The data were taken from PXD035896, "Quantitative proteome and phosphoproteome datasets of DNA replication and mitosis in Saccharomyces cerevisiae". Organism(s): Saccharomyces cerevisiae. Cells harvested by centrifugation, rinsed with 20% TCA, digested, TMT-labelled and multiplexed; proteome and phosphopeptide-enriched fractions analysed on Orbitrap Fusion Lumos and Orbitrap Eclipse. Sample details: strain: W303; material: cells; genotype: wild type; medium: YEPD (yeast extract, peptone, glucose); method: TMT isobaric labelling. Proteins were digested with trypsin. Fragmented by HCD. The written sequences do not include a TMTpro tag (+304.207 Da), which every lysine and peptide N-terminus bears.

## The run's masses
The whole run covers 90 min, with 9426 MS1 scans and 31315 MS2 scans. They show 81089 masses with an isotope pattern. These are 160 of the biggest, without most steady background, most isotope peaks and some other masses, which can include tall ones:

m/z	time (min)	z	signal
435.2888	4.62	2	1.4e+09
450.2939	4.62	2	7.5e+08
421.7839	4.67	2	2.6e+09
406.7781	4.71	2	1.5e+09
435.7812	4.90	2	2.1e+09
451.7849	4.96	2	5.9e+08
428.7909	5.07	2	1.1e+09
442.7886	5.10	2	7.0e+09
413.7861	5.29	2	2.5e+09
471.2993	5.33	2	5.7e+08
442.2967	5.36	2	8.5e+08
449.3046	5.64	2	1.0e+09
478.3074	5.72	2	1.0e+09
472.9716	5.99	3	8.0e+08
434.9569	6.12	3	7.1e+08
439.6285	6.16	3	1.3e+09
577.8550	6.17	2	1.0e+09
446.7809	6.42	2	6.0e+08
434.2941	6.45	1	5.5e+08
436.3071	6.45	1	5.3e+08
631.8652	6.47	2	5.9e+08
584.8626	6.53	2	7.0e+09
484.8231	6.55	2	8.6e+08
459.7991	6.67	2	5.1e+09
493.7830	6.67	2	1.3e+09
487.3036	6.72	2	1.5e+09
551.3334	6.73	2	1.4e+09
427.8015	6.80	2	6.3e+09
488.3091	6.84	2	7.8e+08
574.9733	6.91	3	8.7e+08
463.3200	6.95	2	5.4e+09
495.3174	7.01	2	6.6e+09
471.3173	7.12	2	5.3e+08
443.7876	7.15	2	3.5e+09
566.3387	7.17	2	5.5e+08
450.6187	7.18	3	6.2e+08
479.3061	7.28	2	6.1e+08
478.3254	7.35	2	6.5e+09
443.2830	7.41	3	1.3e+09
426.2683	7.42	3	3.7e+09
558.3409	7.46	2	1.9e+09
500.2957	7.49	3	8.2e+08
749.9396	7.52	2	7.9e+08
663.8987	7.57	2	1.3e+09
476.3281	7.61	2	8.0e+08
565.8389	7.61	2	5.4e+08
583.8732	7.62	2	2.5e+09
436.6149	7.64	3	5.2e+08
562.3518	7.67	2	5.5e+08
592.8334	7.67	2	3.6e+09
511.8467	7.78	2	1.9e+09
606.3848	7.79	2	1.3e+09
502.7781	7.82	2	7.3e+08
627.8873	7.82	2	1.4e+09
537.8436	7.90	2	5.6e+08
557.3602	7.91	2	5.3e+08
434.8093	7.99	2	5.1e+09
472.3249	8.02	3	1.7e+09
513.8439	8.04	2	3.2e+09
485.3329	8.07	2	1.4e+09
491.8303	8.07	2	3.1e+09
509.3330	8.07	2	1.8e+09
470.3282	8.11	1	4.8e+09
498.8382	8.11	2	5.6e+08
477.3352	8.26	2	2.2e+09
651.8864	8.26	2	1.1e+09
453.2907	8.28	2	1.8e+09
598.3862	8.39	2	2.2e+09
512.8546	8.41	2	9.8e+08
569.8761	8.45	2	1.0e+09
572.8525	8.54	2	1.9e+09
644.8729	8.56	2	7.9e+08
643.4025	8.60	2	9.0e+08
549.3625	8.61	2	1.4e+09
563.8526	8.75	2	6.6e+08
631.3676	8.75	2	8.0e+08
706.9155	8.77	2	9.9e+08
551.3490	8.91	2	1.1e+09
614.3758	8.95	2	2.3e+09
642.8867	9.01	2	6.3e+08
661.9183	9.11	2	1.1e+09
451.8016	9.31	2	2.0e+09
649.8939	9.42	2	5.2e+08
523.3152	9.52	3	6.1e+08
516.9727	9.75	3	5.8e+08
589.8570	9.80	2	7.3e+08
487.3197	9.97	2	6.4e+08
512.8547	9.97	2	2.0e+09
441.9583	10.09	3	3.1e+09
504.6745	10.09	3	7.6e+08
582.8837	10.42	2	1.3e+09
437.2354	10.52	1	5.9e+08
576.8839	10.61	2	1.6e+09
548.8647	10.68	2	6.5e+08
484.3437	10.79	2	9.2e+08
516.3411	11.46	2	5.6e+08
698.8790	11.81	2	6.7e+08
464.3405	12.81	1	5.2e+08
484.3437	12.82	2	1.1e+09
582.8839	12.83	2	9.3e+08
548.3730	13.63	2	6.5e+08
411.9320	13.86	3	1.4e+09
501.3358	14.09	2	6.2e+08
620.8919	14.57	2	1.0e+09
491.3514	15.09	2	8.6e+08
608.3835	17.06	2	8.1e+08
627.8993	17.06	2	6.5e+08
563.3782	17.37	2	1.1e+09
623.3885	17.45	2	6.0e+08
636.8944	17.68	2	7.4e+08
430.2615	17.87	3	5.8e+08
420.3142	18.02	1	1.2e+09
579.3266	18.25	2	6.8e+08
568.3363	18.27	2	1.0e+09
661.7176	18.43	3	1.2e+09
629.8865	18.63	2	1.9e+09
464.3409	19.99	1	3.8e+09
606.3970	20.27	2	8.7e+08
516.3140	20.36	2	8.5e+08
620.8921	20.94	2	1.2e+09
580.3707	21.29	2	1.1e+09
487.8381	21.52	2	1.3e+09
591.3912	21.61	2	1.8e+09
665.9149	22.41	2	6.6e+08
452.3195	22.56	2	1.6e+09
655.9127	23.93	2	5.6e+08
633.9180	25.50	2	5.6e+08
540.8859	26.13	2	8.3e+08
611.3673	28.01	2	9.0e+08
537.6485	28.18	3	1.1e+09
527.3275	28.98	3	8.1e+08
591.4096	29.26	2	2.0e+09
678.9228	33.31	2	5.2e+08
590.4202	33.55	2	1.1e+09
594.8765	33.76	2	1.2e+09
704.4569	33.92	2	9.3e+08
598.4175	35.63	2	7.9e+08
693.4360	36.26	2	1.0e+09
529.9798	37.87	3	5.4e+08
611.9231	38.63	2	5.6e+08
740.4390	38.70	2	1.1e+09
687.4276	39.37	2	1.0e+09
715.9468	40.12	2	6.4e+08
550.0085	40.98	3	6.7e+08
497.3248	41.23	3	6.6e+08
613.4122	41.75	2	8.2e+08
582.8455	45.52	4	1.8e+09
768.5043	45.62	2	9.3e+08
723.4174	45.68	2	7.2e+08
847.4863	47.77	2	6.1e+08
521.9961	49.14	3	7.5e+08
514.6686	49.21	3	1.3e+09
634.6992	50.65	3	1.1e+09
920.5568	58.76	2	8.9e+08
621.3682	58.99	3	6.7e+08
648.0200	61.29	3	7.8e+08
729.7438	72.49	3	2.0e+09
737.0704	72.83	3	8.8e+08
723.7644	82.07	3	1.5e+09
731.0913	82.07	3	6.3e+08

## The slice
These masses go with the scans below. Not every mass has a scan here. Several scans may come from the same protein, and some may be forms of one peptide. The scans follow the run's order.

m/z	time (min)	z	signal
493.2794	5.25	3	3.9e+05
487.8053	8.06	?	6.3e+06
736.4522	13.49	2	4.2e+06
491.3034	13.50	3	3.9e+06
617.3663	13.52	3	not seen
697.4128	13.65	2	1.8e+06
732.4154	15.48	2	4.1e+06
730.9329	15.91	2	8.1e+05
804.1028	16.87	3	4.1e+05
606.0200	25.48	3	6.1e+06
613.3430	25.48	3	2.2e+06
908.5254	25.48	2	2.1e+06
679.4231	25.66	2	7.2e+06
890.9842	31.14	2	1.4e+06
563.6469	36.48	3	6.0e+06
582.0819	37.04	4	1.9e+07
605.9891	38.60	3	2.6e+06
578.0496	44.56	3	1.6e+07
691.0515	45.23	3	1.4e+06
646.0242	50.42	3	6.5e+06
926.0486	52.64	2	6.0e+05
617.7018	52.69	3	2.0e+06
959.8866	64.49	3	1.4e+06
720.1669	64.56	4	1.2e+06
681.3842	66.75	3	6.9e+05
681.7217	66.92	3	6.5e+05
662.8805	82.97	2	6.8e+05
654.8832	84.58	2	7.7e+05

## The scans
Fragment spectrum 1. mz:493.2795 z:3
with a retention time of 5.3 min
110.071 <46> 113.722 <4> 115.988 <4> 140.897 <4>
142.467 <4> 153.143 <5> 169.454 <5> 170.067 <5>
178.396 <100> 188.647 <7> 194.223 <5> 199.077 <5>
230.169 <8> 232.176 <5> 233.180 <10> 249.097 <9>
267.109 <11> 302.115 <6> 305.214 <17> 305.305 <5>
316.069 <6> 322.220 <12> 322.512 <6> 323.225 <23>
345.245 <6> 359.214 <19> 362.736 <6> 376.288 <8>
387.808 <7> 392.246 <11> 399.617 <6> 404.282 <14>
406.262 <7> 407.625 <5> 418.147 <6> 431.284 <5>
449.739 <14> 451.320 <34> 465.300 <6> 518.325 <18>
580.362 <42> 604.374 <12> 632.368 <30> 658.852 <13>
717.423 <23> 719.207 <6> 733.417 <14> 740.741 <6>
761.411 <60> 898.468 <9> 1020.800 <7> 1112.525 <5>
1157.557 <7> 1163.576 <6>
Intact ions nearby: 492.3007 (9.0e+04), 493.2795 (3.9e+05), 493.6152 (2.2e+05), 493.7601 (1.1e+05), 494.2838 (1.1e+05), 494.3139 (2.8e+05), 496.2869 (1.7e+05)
Candidate: VNNEHEK
Estimated confidence: 95%
What each peak is:
Imm-H	110.071
internal-EH-H2O	249.097
internal-EH	267.109
whole tag	305.214
y3²⁺	359.214
a1	376.288
b1	404.282
b5²⁺	449.739
y1	451.320
b2	518.325
y2	580.362
a3	604.374
b3	632.368
y3	717.423
a4	733.417
b4	761.411
b5	898.468

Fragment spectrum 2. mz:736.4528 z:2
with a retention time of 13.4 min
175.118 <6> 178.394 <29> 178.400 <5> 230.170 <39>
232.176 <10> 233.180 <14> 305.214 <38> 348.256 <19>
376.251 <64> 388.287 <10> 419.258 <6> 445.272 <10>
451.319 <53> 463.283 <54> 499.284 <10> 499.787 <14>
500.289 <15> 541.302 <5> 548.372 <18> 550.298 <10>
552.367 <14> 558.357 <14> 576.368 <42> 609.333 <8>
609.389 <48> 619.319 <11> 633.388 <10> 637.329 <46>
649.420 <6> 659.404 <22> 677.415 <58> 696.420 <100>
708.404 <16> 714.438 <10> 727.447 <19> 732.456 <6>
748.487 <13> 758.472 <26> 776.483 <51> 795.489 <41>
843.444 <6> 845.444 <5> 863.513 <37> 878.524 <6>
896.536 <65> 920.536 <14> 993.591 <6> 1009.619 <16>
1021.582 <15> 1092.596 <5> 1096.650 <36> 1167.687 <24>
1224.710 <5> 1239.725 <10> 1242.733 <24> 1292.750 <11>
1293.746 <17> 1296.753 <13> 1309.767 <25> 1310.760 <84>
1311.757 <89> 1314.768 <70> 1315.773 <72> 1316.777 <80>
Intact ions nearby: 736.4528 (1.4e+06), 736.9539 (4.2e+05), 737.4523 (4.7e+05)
Candidate: ASITVSGTK
Estimated confidence: 99%
What each peak is:
whole tag	305.214
a1	348.256
b1	376.251
b2-H2O	445.272
y1	451.319
b2	463.283
a3	548.372
y2	552.367
b3-H2O	558.357
b3	576.368
y3	609.389
a4	649.420
b4-H2O	659.404
b4	677.415
y4	696.420
precursor-H2O²⁺	727.447
a5	748.487
b5-H2O	758.472
b5	776.483
y5	795.489
b6	863.513
y6-H2O	878.524
y6	896.536
b7	920.536
a8	993.591
y7	1009.619
b8	1021.582
y8	1096.650

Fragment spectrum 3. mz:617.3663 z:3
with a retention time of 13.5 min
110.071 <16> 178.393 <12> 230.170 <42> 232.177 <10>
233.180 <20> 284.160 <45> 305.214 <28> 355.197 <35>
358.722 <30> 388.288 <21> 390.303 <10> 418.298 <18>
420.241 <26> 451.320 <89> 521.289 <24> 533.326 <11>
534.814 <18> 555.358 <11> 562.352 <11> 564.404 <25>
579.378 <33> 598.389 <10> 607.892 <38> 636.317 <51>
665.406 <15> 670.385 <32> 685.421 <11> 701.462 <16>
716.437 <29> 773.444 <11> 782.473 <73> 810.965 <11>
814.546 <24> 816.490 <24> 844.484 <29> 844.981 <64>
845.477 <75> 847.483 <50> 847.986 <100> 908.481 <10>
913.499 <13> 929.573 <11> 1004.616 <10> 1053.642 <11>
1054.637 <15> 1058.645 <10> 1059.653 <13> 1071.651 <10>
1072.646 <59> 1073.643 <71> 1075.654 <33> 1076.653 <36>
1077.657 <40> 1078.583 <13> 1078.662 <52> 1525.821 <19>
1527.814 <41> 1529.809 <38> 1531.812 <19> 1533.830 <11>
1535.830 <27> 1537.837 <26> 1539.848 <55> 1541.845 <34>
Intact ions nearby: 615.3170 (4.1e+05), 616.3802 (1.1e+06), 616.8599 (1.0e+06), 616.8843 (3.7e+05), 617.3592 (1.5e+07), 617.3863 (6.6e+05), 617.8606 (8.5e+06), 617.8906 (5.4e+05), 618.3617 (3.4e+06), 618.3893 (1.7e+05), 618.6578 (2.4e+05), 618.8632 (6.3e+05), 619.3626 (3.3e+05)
Candidate: TDDKPSFK
Estimated confidence: 99%
What each peak is:
whole tag	305.214
y1	451.320
b2	521.289
b4²⁺	534.814
y2	598.389
y5²⁺	607.892
b3	636.317
y6²⁺	665.406
y3	685.421
y4	782.473

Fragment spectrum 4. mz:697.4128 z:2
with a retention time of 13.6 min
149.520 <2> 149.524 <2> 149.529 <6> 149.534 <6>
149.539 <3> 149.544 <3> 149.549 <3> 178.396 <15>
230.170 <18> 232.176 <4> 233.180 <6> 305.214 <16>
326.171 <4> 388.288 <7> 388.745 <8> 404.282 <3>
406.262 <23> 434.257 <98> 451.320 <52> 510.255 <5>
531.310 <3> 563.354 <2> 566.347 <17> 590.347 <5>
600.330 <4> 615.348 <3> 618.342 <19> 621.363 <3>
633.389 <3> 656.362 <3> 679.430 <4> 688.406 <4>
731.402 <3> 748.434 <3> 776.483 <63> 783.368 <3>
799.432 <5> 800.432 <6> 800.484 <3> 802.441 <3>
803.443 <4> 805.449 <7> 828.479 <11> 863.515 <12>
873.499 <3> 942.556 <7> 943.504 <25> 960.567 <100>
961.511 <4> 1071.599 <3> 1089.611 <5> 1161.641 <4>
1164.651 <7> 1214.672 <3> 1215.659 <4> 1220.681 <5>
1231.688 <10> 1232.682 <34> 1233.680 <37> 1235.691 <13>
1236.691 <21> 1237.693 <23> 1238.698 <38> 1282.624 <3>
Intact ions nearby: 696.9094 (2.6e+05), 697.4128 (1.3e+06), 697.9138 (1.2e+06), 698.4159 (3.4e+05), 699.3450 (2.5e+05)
Candidate: EPSPLDK
Estimated confidence: 99%
What each peak is:
whole tag	305.214
internal-PLD	326.171
y4²⁺	388.745
a1	406.262
b1	434.257
y1	451.320
internal-PSPLD	510.255
b2	531.310
y2	566.347
a3	590.347
b3-H2O	600.330
b3	618.342
y3	679.430
precursor-H2O²⁺	688.406
y4	776.483
a5	800.484
b5	828.479
y5	863.515
y6-H2O	942.556
b6	943.504
y6	960.567

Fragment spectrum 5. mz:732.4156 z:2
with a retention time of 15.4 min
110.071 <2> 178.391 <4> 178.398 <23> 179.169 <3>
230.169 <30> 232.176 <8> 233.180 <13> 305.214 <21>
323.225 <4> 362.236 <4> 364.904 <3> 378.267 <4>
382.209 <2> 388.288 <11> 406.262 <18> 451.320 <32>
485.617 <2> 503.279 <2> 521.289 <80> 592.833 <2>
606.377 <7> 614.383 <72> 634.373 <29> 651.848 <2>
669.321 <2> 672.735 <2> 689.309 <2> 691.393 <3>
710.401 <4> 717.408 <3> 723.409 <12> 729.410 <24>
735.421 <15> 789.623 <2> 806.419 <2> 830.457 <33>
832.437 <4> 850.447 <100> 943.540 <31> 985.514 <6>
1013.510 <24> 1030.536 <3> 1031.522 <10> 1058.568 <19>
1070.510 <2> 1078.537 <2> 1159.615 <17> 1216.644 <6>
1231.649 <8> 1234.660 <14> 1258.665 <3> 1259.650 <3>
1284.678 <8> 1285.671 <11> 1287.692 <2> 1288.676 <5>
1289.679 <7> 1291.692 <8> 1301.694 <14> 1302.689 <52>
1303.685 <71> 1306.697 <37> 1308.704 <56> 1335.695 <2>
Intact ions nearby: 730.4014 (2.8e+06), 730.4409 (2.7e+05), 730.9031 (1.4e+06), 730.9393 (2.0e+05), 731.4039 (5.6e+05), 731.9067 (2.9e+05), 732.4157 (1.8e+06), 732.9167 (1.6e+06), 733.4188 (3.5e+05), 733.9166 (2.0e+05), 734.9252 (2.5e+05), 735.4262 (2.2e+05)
Candidate: TDITDYK
Estimated confidence: 99%
What each peak is:
whole tag	305.214
a1	378.267
b1	406.262
y1	451.320
b2-H2O	503.279
b2	521.289
a3	606.377
y2	614.383
b3	634.373
b4-H2O	717.408
precursor-H2O²⁺	723.409
y3	729.410
b4	735.421
y4	830.457
b5-H2O	832.437
b5	850.447
y5	943.540
a6	985.514
b6	1013.510
y6	1058.568

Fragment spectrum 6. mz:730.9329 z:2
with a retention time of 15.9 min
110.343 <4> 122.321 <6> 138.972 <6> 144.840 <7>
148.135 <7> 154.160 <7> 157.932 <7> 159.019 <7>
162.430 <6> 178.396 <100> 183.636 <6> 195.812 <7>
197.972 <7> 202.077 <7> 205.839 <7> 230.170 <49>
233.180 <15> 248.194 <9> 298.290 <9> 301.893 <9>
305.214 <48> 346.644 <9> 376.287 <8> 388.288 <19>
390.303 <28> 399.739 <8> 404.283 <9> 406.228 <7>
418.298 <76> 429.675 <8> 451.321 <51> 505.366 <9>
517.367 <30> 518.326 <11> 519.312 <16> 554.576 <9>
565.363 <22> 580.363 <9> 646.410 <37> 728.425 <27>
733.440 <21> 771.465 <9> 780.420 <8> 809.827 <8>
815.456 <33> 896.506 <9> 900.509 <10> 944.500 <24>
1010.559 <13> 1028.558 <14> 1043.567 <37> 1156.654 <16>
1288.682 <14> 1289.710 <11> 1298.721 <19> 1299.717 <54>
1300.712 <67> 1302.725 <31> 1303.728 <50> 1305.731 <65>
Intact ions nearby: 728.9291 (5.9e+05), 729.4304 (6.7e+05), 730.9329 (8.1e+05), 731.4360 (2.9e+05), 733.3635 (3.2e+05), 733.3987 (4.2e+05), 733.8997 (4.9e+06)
Candidate: LVESYNK
Estimated confidence: 99%
What each peak is:
whole tag	305.214
a1	390.303
b1	418.298
y1	451.321
b2	517.367
y2	565.363
b3	646.410
y3	728.425
b4	733.440
y4	815.456
b5	896.506
y5	944.500
y6	1043.567

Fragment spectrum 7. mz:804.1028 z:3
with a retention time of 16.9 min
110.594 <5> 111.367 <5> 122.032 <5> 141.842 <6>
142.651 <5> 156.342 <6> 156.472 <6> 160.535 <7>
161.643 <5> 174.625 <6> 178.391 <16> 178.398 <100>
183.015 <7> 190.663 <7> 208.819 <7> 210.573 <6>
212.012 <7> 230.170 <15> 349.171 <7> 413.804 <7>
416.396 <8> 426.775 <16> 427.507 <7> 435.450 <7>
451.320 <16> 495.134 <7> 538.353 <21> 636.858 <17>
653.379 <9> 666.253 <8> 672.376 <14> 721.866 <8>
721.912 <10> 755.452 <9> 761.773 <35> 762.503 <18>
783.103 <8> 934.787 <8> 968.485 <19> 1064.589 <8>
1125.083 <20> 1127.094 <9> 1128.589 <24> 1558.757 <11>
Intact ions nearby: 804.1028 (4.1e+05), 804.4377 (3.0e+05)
Candidate: KDGFESAVGEEDSK
Estimated confidence: 99%
What each peak is:
b2²⁺	426.775
y1	451.320
y2	538.353
b6²⁺	636.858
y3	653.379
b7²⁺	672.376
b8²⁺	721.912
y6	968.485
y12	1558.757

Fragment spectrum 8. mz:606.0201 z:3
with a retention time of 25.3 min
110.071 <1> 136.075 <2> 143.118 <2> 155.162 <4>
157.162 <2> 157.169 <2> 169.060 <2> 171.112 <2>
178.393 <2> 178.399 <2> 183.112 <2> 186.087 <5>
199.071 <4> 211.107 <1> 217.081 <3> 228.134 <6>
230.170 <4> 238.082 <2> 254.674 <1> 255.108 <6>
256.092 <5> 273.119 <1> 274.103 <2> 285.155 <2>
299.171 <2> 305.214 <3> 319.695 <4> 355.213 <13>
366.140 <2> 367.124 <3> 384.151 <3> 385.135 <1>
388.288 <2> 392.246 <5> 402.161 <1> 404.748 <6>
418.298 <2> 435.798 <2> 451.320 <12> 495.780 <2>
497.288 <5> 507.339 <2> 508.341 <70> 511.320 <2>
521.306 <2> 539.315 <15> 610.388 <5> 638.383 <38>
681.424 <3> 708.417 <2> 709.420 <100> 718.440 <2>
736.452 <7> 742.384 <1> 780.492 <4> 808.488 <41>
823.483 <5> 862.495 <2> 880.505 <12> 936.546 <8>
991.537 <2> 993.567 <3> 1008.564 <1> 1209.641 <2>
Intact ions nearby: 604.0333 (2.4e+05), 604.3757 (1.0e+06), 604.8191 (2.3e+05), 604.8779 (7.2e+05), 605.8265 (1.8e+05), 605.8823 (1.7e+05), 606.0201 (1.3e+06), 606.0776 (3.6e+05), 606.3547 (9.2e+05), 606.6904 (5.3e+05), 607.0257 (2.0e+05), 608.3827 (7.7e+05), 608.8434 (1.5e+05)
Candidate: SFVAVQGSEVGK
Estimated confidence: 99%
What each peak is:
internal-VA-CO	143.118
internal-VA	171.112
internal-QG	186.087
internal-SE-H2O	199.071
internal-SE	217.081
internal-VQ	228.134
y2²⁺	254.674
internal-QGS-H2O	255.108
internal-GSE-H2O	256.092
internal-QGS	273.119
internal-GSE	274.103
internal-VQG	285.155
internal-AVQ	299.171
whole tag	305.214
b1	392.246
internal-QGSE	402.161
y1	451.320
y7-H2O²⁺	495.780
y2	508.341
a2	511.320
b2-H2O	521.306
b2	539.315
a3	610.388
b3	638.383
a4	681.424
b4	709.420
y4-H2O	718.440
y4	736.452
a5	780.492
b5	808.488
y5	823.483
y6-H2O	862.495
y6	880.505
b6	936.546
y7-NH3	991.537
b7	993.567
y7	1008.564
b9	1209.641

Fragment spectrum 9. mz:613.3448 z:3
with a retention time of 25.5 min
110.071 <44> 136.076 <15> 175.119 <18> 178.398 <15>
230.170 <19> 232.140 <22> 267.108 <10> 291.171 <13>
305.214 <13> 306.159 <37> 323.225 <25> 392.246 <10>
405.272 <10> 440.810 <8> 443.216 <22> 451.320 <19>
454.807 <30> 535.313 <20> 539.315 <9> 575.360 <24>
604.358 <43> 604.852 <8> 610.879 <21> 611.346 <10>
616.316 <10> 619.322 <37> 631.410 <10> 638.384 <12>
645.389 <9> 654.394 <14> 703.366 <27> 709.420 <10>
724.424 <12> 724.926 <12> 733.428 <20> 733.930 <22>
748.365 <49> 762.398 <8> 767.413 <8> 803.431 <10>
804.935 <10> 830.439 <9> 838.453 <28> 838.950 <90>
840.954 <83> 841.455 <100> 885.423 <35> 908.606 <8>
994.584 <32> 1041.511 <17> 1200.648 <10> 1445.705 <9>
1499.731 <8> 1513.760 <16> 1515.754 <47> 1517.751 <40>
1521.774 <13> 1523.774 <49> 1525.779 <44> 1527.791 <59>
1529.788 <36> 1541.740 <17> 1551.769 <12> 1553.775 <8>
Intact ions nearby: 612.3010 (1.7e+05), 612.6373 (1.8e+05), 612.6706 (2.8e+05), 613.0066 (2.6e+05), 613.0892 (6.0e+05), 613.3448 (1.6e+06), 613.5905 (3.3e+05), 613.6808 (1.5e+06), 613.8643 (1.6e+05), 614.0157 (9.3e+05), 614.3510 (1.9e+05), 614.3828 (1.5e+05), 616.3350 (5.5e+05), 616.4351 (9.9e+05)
Candidate: unassigned

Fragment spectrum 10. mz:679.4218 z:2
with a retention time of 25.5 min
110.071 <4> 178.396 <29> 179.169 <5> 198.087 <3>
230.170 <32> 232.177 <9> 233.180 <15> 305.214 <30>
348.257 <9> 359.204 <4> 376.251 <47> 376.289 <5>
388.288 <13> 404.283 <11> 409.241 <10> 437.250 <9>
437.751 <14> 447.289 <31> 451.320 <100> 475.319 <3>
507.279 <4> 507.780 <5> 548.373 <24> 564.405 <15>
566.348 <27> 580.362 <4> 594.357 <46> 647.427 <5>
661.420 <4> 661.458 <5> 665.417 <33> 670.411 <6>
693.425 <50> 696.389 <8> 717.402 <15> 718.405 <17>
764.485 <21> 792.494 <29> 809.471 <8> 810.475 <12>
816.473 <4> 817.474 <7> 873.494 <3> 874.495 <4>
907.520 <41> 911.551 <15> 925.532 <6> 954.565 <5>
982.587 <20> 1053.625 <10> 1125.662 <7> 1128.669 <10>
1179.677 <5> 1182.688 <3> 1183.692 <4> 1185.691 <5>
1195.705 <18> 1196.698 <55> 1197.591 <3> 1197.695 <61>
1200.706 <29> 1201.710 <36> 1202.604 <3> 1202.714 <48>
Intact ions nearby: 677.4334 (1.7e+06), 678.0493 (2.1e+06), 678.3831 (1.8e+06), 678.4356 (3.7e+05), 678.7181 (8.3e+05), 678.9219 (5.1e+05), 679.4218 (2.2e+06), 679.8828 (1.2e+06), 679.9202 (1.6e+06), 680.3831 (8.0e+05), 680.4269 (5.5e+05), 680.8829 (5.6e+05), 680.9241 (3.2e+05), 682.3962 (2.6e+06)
Candidate: AAFVVDK
Estimated confidence: 99%
What each peak is:
whole tag	305.214
a1	348.257
b1	376.251
b2	447.289
y1	451.320
y2	566.348
b3	594.357
y3	665.417
precursor-H2O²⁺	670.411
b4	693.425
y4	764.485
b5	792.494
b6	907.520
y5	911.551
y6	982.587

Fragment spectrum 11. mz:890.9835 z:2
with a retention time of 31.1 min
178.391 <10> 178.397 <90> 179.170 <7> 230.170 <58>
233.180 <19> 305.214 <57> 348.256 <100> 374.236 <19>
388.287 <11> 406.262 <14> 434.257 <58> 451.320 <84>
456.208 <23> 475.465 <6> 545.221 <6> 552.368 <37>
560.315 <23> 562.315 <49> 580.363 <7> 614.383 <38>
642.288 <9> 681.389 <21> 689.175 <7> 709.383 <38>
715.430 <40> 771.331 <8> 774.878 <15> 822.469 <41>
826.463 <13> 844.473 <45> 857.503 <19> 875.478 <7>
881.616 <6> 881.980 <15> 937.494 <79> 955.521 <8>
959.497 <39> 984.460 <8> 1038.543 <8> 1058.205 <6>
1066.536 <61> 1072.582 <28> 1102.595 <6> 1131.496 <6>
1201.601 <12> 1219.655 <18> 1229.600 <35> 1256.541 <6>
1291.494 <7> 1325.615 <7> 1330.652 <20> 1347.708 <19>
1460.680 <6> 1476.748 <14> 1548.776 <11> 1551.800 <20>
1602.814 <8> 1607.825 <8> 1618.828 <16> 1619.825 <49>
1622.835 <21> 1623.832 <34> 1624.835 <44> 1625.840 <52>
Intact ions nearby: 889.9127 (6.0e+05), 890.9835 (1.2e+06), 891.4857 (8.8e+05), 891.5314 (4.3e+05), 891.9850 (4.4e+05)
Candidate: EQFLDEYTK
Estimated confidence: 99%
What each peak is:
whole tag	305.214
a1	406.262
b1	434.257
y1	451.320
y2	552.368
b2	562.315
a3	681.389
b3	709.383
y3	715.430
b4	822.469
y4-H2O	826.463
y4	844.473
precursor-H2O²⁺	881.980
b5	937.494
y5	959.497
a6	1038.543
b6	1066.536
y6	1072.582
a7	1201.601
y7	1219.655
b7	1229.600
b8	1330.652
y8	1347.708

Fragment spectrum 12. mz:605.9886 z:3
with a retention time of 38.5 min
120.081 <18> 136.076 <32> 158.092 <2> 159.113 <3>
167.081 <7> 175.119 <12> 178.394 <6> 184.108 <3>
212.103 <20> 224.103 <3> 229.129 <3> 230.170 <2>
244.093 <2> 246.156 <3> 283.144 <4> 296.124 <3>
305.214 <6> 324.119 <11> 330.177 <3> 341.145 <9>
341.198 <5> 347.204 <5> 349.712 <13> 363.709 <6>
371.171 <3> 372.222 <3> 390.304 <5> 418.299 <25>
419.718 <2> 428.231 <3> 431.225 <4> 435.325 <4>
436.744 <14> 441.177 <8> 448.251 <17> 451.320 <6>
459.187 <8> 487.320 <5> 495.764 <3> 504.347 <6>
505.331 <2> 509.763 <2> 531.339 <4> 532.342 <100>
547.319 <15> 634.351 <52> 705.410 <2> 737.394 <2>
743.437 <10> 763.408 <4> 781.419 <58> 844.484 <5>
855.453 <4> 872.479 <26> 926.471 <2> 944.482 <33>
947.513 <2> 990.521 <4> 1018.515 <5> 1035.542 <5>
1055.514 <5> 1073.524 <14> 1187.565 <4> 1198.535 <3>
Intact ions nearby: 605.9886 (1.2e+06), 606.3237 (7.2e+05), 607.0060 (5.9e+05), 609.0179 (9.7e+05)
Candidate: LNPNEYFSVTTAR
Estimated confidence: 99%
What each peak is:
Imm-F	120.081
Imm-Y	136.076
y1-NH3	158.092
y1	175.119
internal-NP-CO	184.108
internal-NP	212.103
y2-NH3	229.129
internal-NE	244.093
y2	246.156
whole tag	305.214
y3-NH3	330.177
internal-PNE	341.145
y3	347.204
a1	390.304
b1	418.299
y4-NH3	431.225
y4	448.251
a2	504.347
b2	532.342
y5	547.319
y6	634.351
b4	743.437
y7-H2O	763.408
y7	781.419
a5	844.484
b5-NH3	855.453
b5	872.479
y8-H2O	926.471
y8	944.482
b6-NH3	1018.515
b6	1035.542
y9-H2O	1055.514
y9	1073.524
y10	1187.565

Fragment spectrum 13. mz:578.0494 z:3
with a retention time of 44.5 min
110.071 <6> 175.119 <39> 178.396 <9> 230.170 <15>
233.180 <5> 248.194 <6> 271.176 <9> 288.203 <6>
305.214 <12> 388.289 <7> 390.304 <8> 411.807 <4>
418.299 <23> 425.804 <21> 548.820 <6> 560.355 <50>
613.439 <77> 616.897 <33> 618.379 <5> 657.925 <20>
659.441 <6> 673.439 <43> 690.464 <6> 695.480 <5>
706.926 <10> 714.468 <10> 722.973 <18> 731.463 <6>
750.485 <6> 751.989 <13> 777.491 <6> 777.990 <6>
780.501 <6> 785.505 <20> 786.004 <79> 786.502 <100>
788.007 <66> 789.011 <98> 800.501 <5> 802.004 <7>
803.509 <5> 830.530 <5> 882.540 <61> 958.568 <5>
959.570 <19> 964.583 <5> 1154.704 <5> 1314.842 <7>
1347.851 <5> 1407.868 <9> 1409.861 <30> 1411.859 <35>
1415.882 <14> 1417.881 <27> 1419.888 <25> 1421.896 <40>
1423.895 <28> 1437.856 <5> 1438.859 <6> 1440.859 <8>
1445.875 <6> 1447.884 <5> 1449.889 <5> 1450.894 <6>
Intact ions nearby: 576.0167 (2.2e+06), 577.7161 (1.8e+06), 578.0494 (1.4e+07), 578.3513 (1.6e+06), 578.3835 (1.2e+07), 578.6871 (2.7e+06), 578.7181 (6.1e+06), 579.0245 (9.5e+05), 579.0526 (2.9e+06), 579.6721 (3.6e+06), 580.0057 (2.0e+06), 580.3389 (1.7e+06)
Candidate: IKPGDILVIR
Estimated confidence: 99%
What each peak is:
y1	175.119
y2-NH3	271.176
y2	288.203
whole tag	305.214
a1	390.304
b1	418.299
b2²⁺	425.804
b5²⁺	560.355
y5	613.439
b6²⁺	616.897
y9²⁺	657.925
b7²⁺	673.439
b8²⁺	722.973
y8	882.540
y9	1314.842

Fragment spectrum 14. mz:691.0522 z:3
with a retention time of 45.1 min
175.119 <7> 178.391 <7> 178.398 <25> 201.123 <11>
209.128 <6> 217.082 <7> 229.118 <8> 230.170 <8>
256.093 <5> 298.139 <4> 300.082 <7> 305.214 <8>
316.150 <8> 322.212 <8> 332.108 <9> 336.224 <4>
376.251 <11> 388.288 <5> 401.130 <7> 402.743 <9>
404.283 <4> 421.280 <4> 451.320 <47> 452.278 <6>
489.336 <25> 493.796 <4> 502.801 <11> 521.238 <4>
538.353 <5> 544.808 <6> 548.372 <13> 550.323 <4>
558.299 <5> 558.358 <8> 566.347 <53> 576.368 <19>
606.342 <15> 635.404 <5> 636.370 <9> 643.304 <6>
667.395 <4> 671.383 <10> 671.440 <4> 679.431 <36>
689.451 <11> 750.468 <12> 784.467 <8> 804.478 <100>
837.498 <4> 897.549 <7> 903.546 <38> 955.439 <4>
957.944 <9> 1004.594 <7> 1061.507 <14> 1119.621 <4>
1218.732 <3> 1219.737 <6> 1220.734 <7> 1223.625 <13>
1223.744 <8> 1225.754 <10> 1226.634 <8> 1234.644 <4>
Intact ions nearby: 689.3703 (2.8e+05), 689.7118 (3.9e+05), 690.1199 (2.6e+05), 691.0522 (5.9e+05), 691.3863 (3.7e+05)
Candidate: AISLDVTDDSALDK
Estimated confidence: 99%
What each peak is:
internal-IS	201.123
internal-TD	217.082
internal-LD	229.118
internal-SLD-H2O	298.139
whole tag	305.214
internal-SLD	316.150
internal-TDD	332.108
b1	376.251
y1	451.320
b2	489.336
a3	548.372
b3-H2O	558.358
y2	566.347
b3	576.368
b4-H2O	671.440
y3	679.431
b4	689.451
y4	750.468
b5	804.478
y5	837.498
b6	903.546
b7	1004.594
b8	1119.621
b9	1234.644

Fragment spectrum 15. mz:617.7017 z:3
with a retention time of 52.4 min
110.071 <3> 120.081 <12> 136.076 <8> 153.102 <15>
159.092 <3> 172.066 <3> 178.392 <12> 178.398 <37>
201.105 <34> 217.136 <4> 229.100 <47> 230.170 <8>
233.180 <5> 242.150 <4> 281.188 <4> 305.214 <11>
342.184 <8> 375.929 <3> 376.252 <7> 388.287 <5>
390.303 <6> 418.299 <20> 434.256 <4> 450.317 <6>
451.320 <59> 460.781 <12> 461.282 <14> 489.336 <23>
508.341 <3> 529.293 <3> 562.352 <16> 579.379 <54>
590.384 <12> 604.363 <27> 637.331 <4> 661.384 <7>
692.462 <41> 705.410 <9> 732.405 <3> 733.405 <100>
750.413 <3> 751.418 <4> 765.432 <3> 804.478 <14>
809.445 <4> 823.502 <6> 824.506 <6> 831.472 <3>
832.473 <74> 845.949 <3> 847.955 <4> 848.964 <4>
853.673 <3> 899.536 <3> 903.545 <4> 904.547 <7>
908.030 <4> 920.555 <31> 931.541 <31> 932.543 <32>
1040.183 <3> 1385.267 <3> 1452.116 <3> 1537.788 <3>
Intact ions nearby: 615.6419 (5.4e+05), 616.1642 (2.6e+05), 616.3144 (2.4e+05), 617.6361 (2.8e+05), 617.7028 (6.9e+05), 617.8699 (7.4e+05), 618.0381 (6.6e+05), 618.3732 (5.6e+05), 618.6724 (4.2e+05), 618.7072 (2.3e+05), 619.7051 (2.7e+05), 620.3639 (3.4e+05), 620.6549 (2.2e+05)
Candidate: IADEVVPMIQK
Estimated confidence: 99%
What each peak is:
internal-PM-CO	201.105
internal-PM	229.100
internal-IQ	242.150
whole tag	305.214
internal-PMI	342.184
a1	390.303
b1	418.299
y1	451.320
y5²⁺	460.781
b2	489.336
y2-NH3	562.352
y2	579.379
b3	604.363
y3	692.462
a4	705.410
b4	733.405
a5	804.478
y4	823.502
y4+i	824.506
b5	832.473
a6	903.545
y5	920.555
b6	931.541
b6+i	932.543

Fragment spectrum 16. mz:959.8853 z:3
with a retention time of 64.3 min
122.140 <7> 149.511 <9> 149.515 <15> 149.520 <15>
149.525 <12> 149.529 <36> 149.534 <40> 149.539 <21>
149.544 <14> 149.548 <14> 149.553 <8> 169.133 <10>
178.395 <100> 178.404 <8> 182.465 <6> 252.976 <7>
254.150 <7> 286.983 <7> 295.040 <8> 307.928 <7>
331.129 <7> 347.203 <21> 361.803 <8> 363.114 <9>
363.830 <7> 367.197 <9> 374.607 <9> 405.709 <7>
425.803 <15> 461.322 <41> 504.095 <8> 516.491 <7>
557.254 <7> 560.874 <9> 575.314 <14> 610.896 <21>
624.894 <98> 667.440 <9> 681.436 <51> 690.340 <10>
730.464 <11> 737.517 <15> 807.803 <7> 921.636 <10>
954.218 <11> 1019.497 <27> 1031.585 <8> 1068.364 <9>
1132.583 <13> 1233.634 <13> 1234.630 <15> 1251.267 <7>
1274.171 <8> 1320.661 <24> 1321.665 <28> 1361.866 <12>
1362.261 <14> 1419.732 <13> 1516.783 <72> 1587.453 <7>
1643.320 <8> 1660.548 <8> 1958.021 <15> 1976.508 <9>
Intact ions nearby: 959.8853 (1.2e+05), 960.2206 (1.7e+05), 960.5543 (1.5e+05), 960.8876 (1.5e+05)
Candidate: KLAPTEIPVSTISIEDLDATR
Estimated confidence: 99%
What each peak is:
y3	347.203
b2²⁺	425.803
b3²⁺	461.322
y5	575.314
b6²⁺	624.894
b7²⁺	681.436
y6	690.340
b1	737.517
b3	921.636
precursor-NH3³⁺	954.218
y9	1019.497
y10	1132.583
y11	1233.634
y11+i	1234.630
y12	1320.661
y12+i	1321.665
b7	1361.866
y13	1419.732
y14	1516.783

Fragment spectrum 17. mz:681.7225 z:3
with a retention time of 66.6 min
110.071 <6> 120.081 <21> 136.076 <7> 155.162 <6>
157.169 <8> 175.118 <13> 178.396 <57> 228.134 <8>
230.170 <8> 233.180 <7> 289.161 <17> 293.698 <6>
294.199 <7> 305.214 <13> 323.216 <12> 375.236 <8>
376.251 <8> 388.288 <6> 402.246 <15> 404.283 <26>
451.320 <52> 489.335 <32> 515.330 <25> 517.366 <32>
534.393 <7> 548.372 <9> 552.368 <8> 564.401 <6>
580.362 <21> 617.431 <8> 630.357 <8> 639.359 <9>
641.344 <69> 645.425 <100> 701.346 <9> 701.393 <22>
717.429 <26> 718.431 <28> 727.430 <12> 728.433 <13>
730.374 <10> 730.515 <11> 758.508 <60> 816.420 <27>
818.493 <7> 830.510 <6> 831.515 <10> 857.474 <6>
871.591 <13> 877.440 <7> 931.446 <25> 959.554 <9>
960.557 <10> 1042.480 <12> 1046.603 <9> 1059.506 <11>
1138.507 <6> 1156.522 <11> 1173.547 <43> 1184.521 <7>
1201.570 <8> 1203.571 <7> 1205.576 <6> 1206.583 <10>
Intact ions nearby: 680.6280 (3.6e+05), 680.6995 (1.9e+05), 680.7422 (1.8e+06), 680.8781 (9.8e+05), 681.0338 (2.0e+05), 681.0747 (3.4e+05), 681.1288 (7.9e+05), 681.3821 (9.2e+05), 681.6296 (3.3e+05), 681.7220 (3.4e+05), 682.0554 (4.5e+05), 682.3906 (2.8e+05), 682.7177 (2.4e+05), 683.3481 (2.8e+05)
Candidate: ALPMLEQVEFEK picked at isotope +1
Estimated confidence: 99%
What each peak is:
Imm-F	120.081
whole tag	305.214
b1	376.251
y1	451.320
b2	489.335
y2	580.362
b4	717.429
b4+i	718.431
y3	727.430
y3+i	728.433
b5	830.510
b5+i	831.515
b6	959.554
b6+i	960.557

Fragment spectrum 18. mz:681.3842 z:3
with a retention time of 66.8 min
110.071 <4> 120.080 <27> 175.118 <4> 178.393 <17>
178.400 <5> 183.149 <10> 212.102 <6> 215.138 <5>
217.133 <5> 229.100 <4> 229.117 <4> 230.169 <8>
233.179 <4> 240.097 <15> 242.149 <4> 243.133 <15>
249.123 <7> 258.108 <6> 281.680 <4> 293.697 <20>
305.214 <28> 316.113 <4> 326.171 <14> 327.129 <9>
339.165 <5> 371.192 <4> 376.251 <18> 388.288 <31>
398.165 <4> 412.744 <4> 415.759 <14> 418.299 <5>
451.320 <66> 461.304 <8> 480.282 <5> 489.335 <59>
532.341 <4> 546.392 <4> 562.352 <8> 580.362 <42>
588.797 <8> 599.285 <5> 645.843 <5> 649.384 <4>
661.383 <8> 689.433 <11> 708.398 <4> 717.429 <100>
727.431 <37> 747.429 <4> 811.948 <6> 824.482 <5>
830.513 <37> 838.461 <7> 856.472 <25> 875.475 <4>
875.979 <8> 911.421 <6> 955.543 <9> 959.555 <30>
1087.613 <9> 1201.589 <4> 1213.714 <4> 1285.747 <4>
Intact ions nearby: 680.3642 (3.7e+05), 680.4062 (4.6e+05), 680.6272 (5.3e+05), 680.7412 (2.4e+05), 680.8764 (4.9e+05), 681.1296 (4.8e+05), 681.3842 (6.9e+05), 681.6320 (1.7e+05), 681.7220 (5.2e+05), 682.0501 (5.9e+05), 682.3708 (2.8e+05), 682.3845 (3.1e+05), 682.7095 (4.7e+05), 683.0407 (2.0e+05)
Candidate: ALPMLEQVEFEK
Estimated confidence: 90%
What each peak is:
Imm-F	120.080
internal-LE-CO	215.138
internal-PM	229.100
internal-VE	229.117
internal-EQ-H2O	240.097
internal-LE	243.133
internal-EQ	258.108
y2-H2O²⁺	281.680
whole tag	305.214
internal-LEQ	371.192
b1	376.251
y1	451.320
b2	489.335
y2-H2O	562.352
y2	580.362
internal-PMLEQ	599.285
a4	689.433
b4	717.429
y3	727.431
b5	830.513
y4-H2O	838.461
y4	856.472
y5	955.543
b6	959.555
b7	1087.613

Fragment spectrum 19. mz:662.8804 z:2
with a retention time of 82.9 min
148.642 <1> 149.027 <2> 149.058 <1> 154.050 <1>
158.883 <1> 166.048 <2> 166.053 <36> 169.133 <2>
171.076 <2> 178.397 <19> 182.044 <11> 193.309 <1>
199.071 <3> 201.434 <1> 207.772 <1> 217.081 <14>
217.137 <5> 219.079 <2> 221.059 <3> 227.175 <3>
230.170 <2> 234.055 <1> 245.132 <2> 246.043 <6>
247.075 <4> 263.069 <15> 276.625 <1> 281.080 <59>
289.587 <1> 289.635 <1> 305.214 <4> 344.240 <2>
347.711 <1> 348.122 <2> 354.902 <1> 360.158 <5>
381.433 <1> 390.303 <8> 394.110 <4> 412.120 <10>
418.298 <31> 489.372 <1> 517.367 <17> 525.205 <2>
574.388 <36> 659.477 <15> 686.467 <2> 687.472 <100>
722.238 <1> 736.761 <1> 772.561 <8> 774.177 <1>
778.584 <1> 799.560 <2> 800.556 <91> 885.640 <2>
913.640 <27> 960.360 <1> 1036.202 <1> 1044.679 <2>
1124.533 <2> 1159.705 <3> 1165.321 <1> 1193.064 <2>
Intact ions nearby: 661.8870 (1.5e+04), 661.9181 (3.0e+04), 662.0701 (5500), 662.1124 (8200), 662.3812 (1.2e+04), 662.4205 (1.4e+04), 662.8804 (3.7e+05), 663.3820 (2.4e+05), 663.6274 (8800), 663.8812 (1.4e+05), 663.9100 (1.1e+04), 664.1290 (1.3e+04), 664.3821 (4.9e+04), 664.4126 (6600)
Candidate: IVGLLLMDM[Oxidation]
Estimated confidence: 99%
What each peak is:
y1	166.053
y2-CH4SO	217.081
internal-LM-CO	217.137
internal-MD-CO	219.079
internal-LL	227.175
internal-LM	245.132
internal-MD	247.075
y2-H2O	263.069
y2	281.080
whole tag	305.214
y3-CH4SO	348.122
internal-LMD	360.158
a1	390.303
y3-H2O	394.110
y3	412.120
b1	418.298
a2	489.372
b2	517.367
y4	525.205
b3	574.388
a4	659.477
b4	687.472
a5	772.561
b5	800.556
a6	885.640
b6	913.640
b7	1044.679
b8	1159.705

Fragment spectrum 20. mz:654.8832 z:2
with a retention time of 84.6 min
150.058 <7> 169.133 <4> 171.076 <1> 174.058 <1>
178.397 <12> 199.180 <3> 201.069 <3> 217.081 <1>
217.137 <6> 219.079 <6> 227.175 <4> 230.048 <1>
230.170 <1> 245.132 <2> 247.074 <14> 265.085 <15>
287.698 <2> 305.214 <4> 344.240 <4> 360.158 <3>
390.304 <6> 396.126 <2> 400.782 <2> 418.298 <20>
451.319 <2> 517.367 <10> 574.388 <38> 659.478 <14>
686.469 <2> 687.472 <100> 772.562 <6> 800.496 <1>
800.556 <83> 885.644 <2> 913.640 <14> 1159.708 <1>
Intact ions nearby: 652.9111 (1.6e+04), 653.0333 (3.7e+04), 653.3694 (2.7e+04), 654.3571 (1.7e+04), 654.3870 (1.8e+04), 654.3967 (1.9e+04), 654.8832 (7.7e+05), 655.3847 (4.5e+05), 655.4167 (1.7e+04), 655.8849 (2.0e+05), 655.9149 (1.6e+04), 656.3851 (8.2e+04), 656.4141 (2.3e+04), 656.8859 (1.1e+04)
Against scan 19, this peptide measures about 15.99 Da lighter. Shared peaks include that scan's b1, b2, b3, b4, b5, b6 and b8. Moved by the same mass: scan 19's y1 to 150.058, y2 to 265.085, y3 to 396.126.
Candidate: IVGLLLMDM
Estimated confidence: 99%
What each peak is:
y1	150.058
internal-LL-CO	199.180
internal-LM-CO	217.137
internal-LL	227.175
internal-LM	245.132
y2-H2O	247.074
y2	265.085
whole tag	305.214
internal-LMD	360.158
a1	390.304
y3	396.126
b1	418.298
b2	517.367
b3	574.388
a4	659.478
b4	687.472
a5	772.562
b5	800.556
a6	885.644
b6	913.640
b8	1159.708

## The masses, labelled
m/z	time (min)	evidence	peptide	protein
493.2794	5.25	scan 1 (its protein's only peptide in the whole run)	VNNEHEK	SEA4 (rests on one peptide)
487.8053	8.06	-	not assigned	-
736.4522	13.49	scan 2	ASITVSGTK	SRO9
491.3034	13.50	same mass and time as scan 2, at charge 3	ASITVSGTK	SRO9
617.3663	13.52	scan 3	TDDKPSFK	CYS4
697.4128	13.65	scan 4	EPSPLDK	SRO9
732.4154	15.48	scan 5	TDITDYK	CYS4
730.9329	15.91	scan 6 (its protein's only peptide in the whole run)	LVESYNK	RNT1 (rests on one peptide)
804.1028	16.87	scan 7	KDGFESAVGEEDSK	SRO9
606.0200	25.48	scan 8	SFVAVQGSEVGK	BBC1
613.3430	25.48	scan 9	not assigned	-
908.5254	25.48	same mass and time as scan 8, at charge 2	SFVAVQGSEVGK	BBC1
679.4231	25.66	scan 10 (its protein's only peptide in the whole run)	AAFVVDK	PHB2 (rests on one peptide)
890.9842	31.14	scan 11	EQFLDEYTK	BBC1
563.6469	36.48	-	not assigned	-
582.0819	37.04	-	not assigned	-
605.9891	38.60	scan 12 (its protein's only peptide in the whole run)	LNPNEYFSVTTAR	SWI3 (rests on one peptide)
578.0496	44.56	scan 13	IKPGDILVIR	BBC1
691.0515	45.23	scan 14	AISLDVTDDSALDK	LYS9
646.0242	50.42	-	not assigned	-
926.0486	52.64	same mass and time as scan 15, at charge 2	IADEVVPMIQK	MHF2
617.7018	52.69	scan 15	IADEVVPMIQK	MHF2
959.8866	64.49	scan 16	KLAPTEIPVSTISIEDLDATR	SRO9
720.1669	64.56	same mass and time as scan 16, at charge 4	KLAPTEIPVSTISIEDLDATR	SRO9
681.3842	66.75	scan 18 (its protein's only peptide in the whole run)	ALPMLEQVEFEK	MED4 (rests on one peptide)
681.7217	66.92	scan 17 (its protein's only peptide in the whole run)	ALPMLEQVEFEK picked at isotope +1	MED4 (rests on one peptide)
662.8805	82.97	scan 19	IVGLLLMDM[Oxidation]	MHF2
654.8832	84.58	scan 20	IVGLLLMDM	MHF2

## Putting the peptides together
- Scans 2, 4, 7 and 16: 4 peptides of RNA-binding protein SRO9 (SRO9, P25567). These scans cover residues 43-63, 85-93, 143-156 and 353-359 of its 434 residues.
- Scans 3 and 5: 2 peptides of Cystathionine beta-synthase (CYS4, P32582). These scans cover residues 236-242 and 266-273 of its 507 residues.
- Scans 8, 11 and 13: 3 peptides of Myosin tail region-interacting protein MTI1 (BBC1, P47068). These scans cover residues 62-73, 358-366 and 1070-1079 of its 1157 residues.
- Scans 15, 19 and 20: 2 peptides of Inner kinetochore subunit MHF2 (MHF2, Q3E829). These scans cover residues 22-32 and 72-80 of its 80 residues.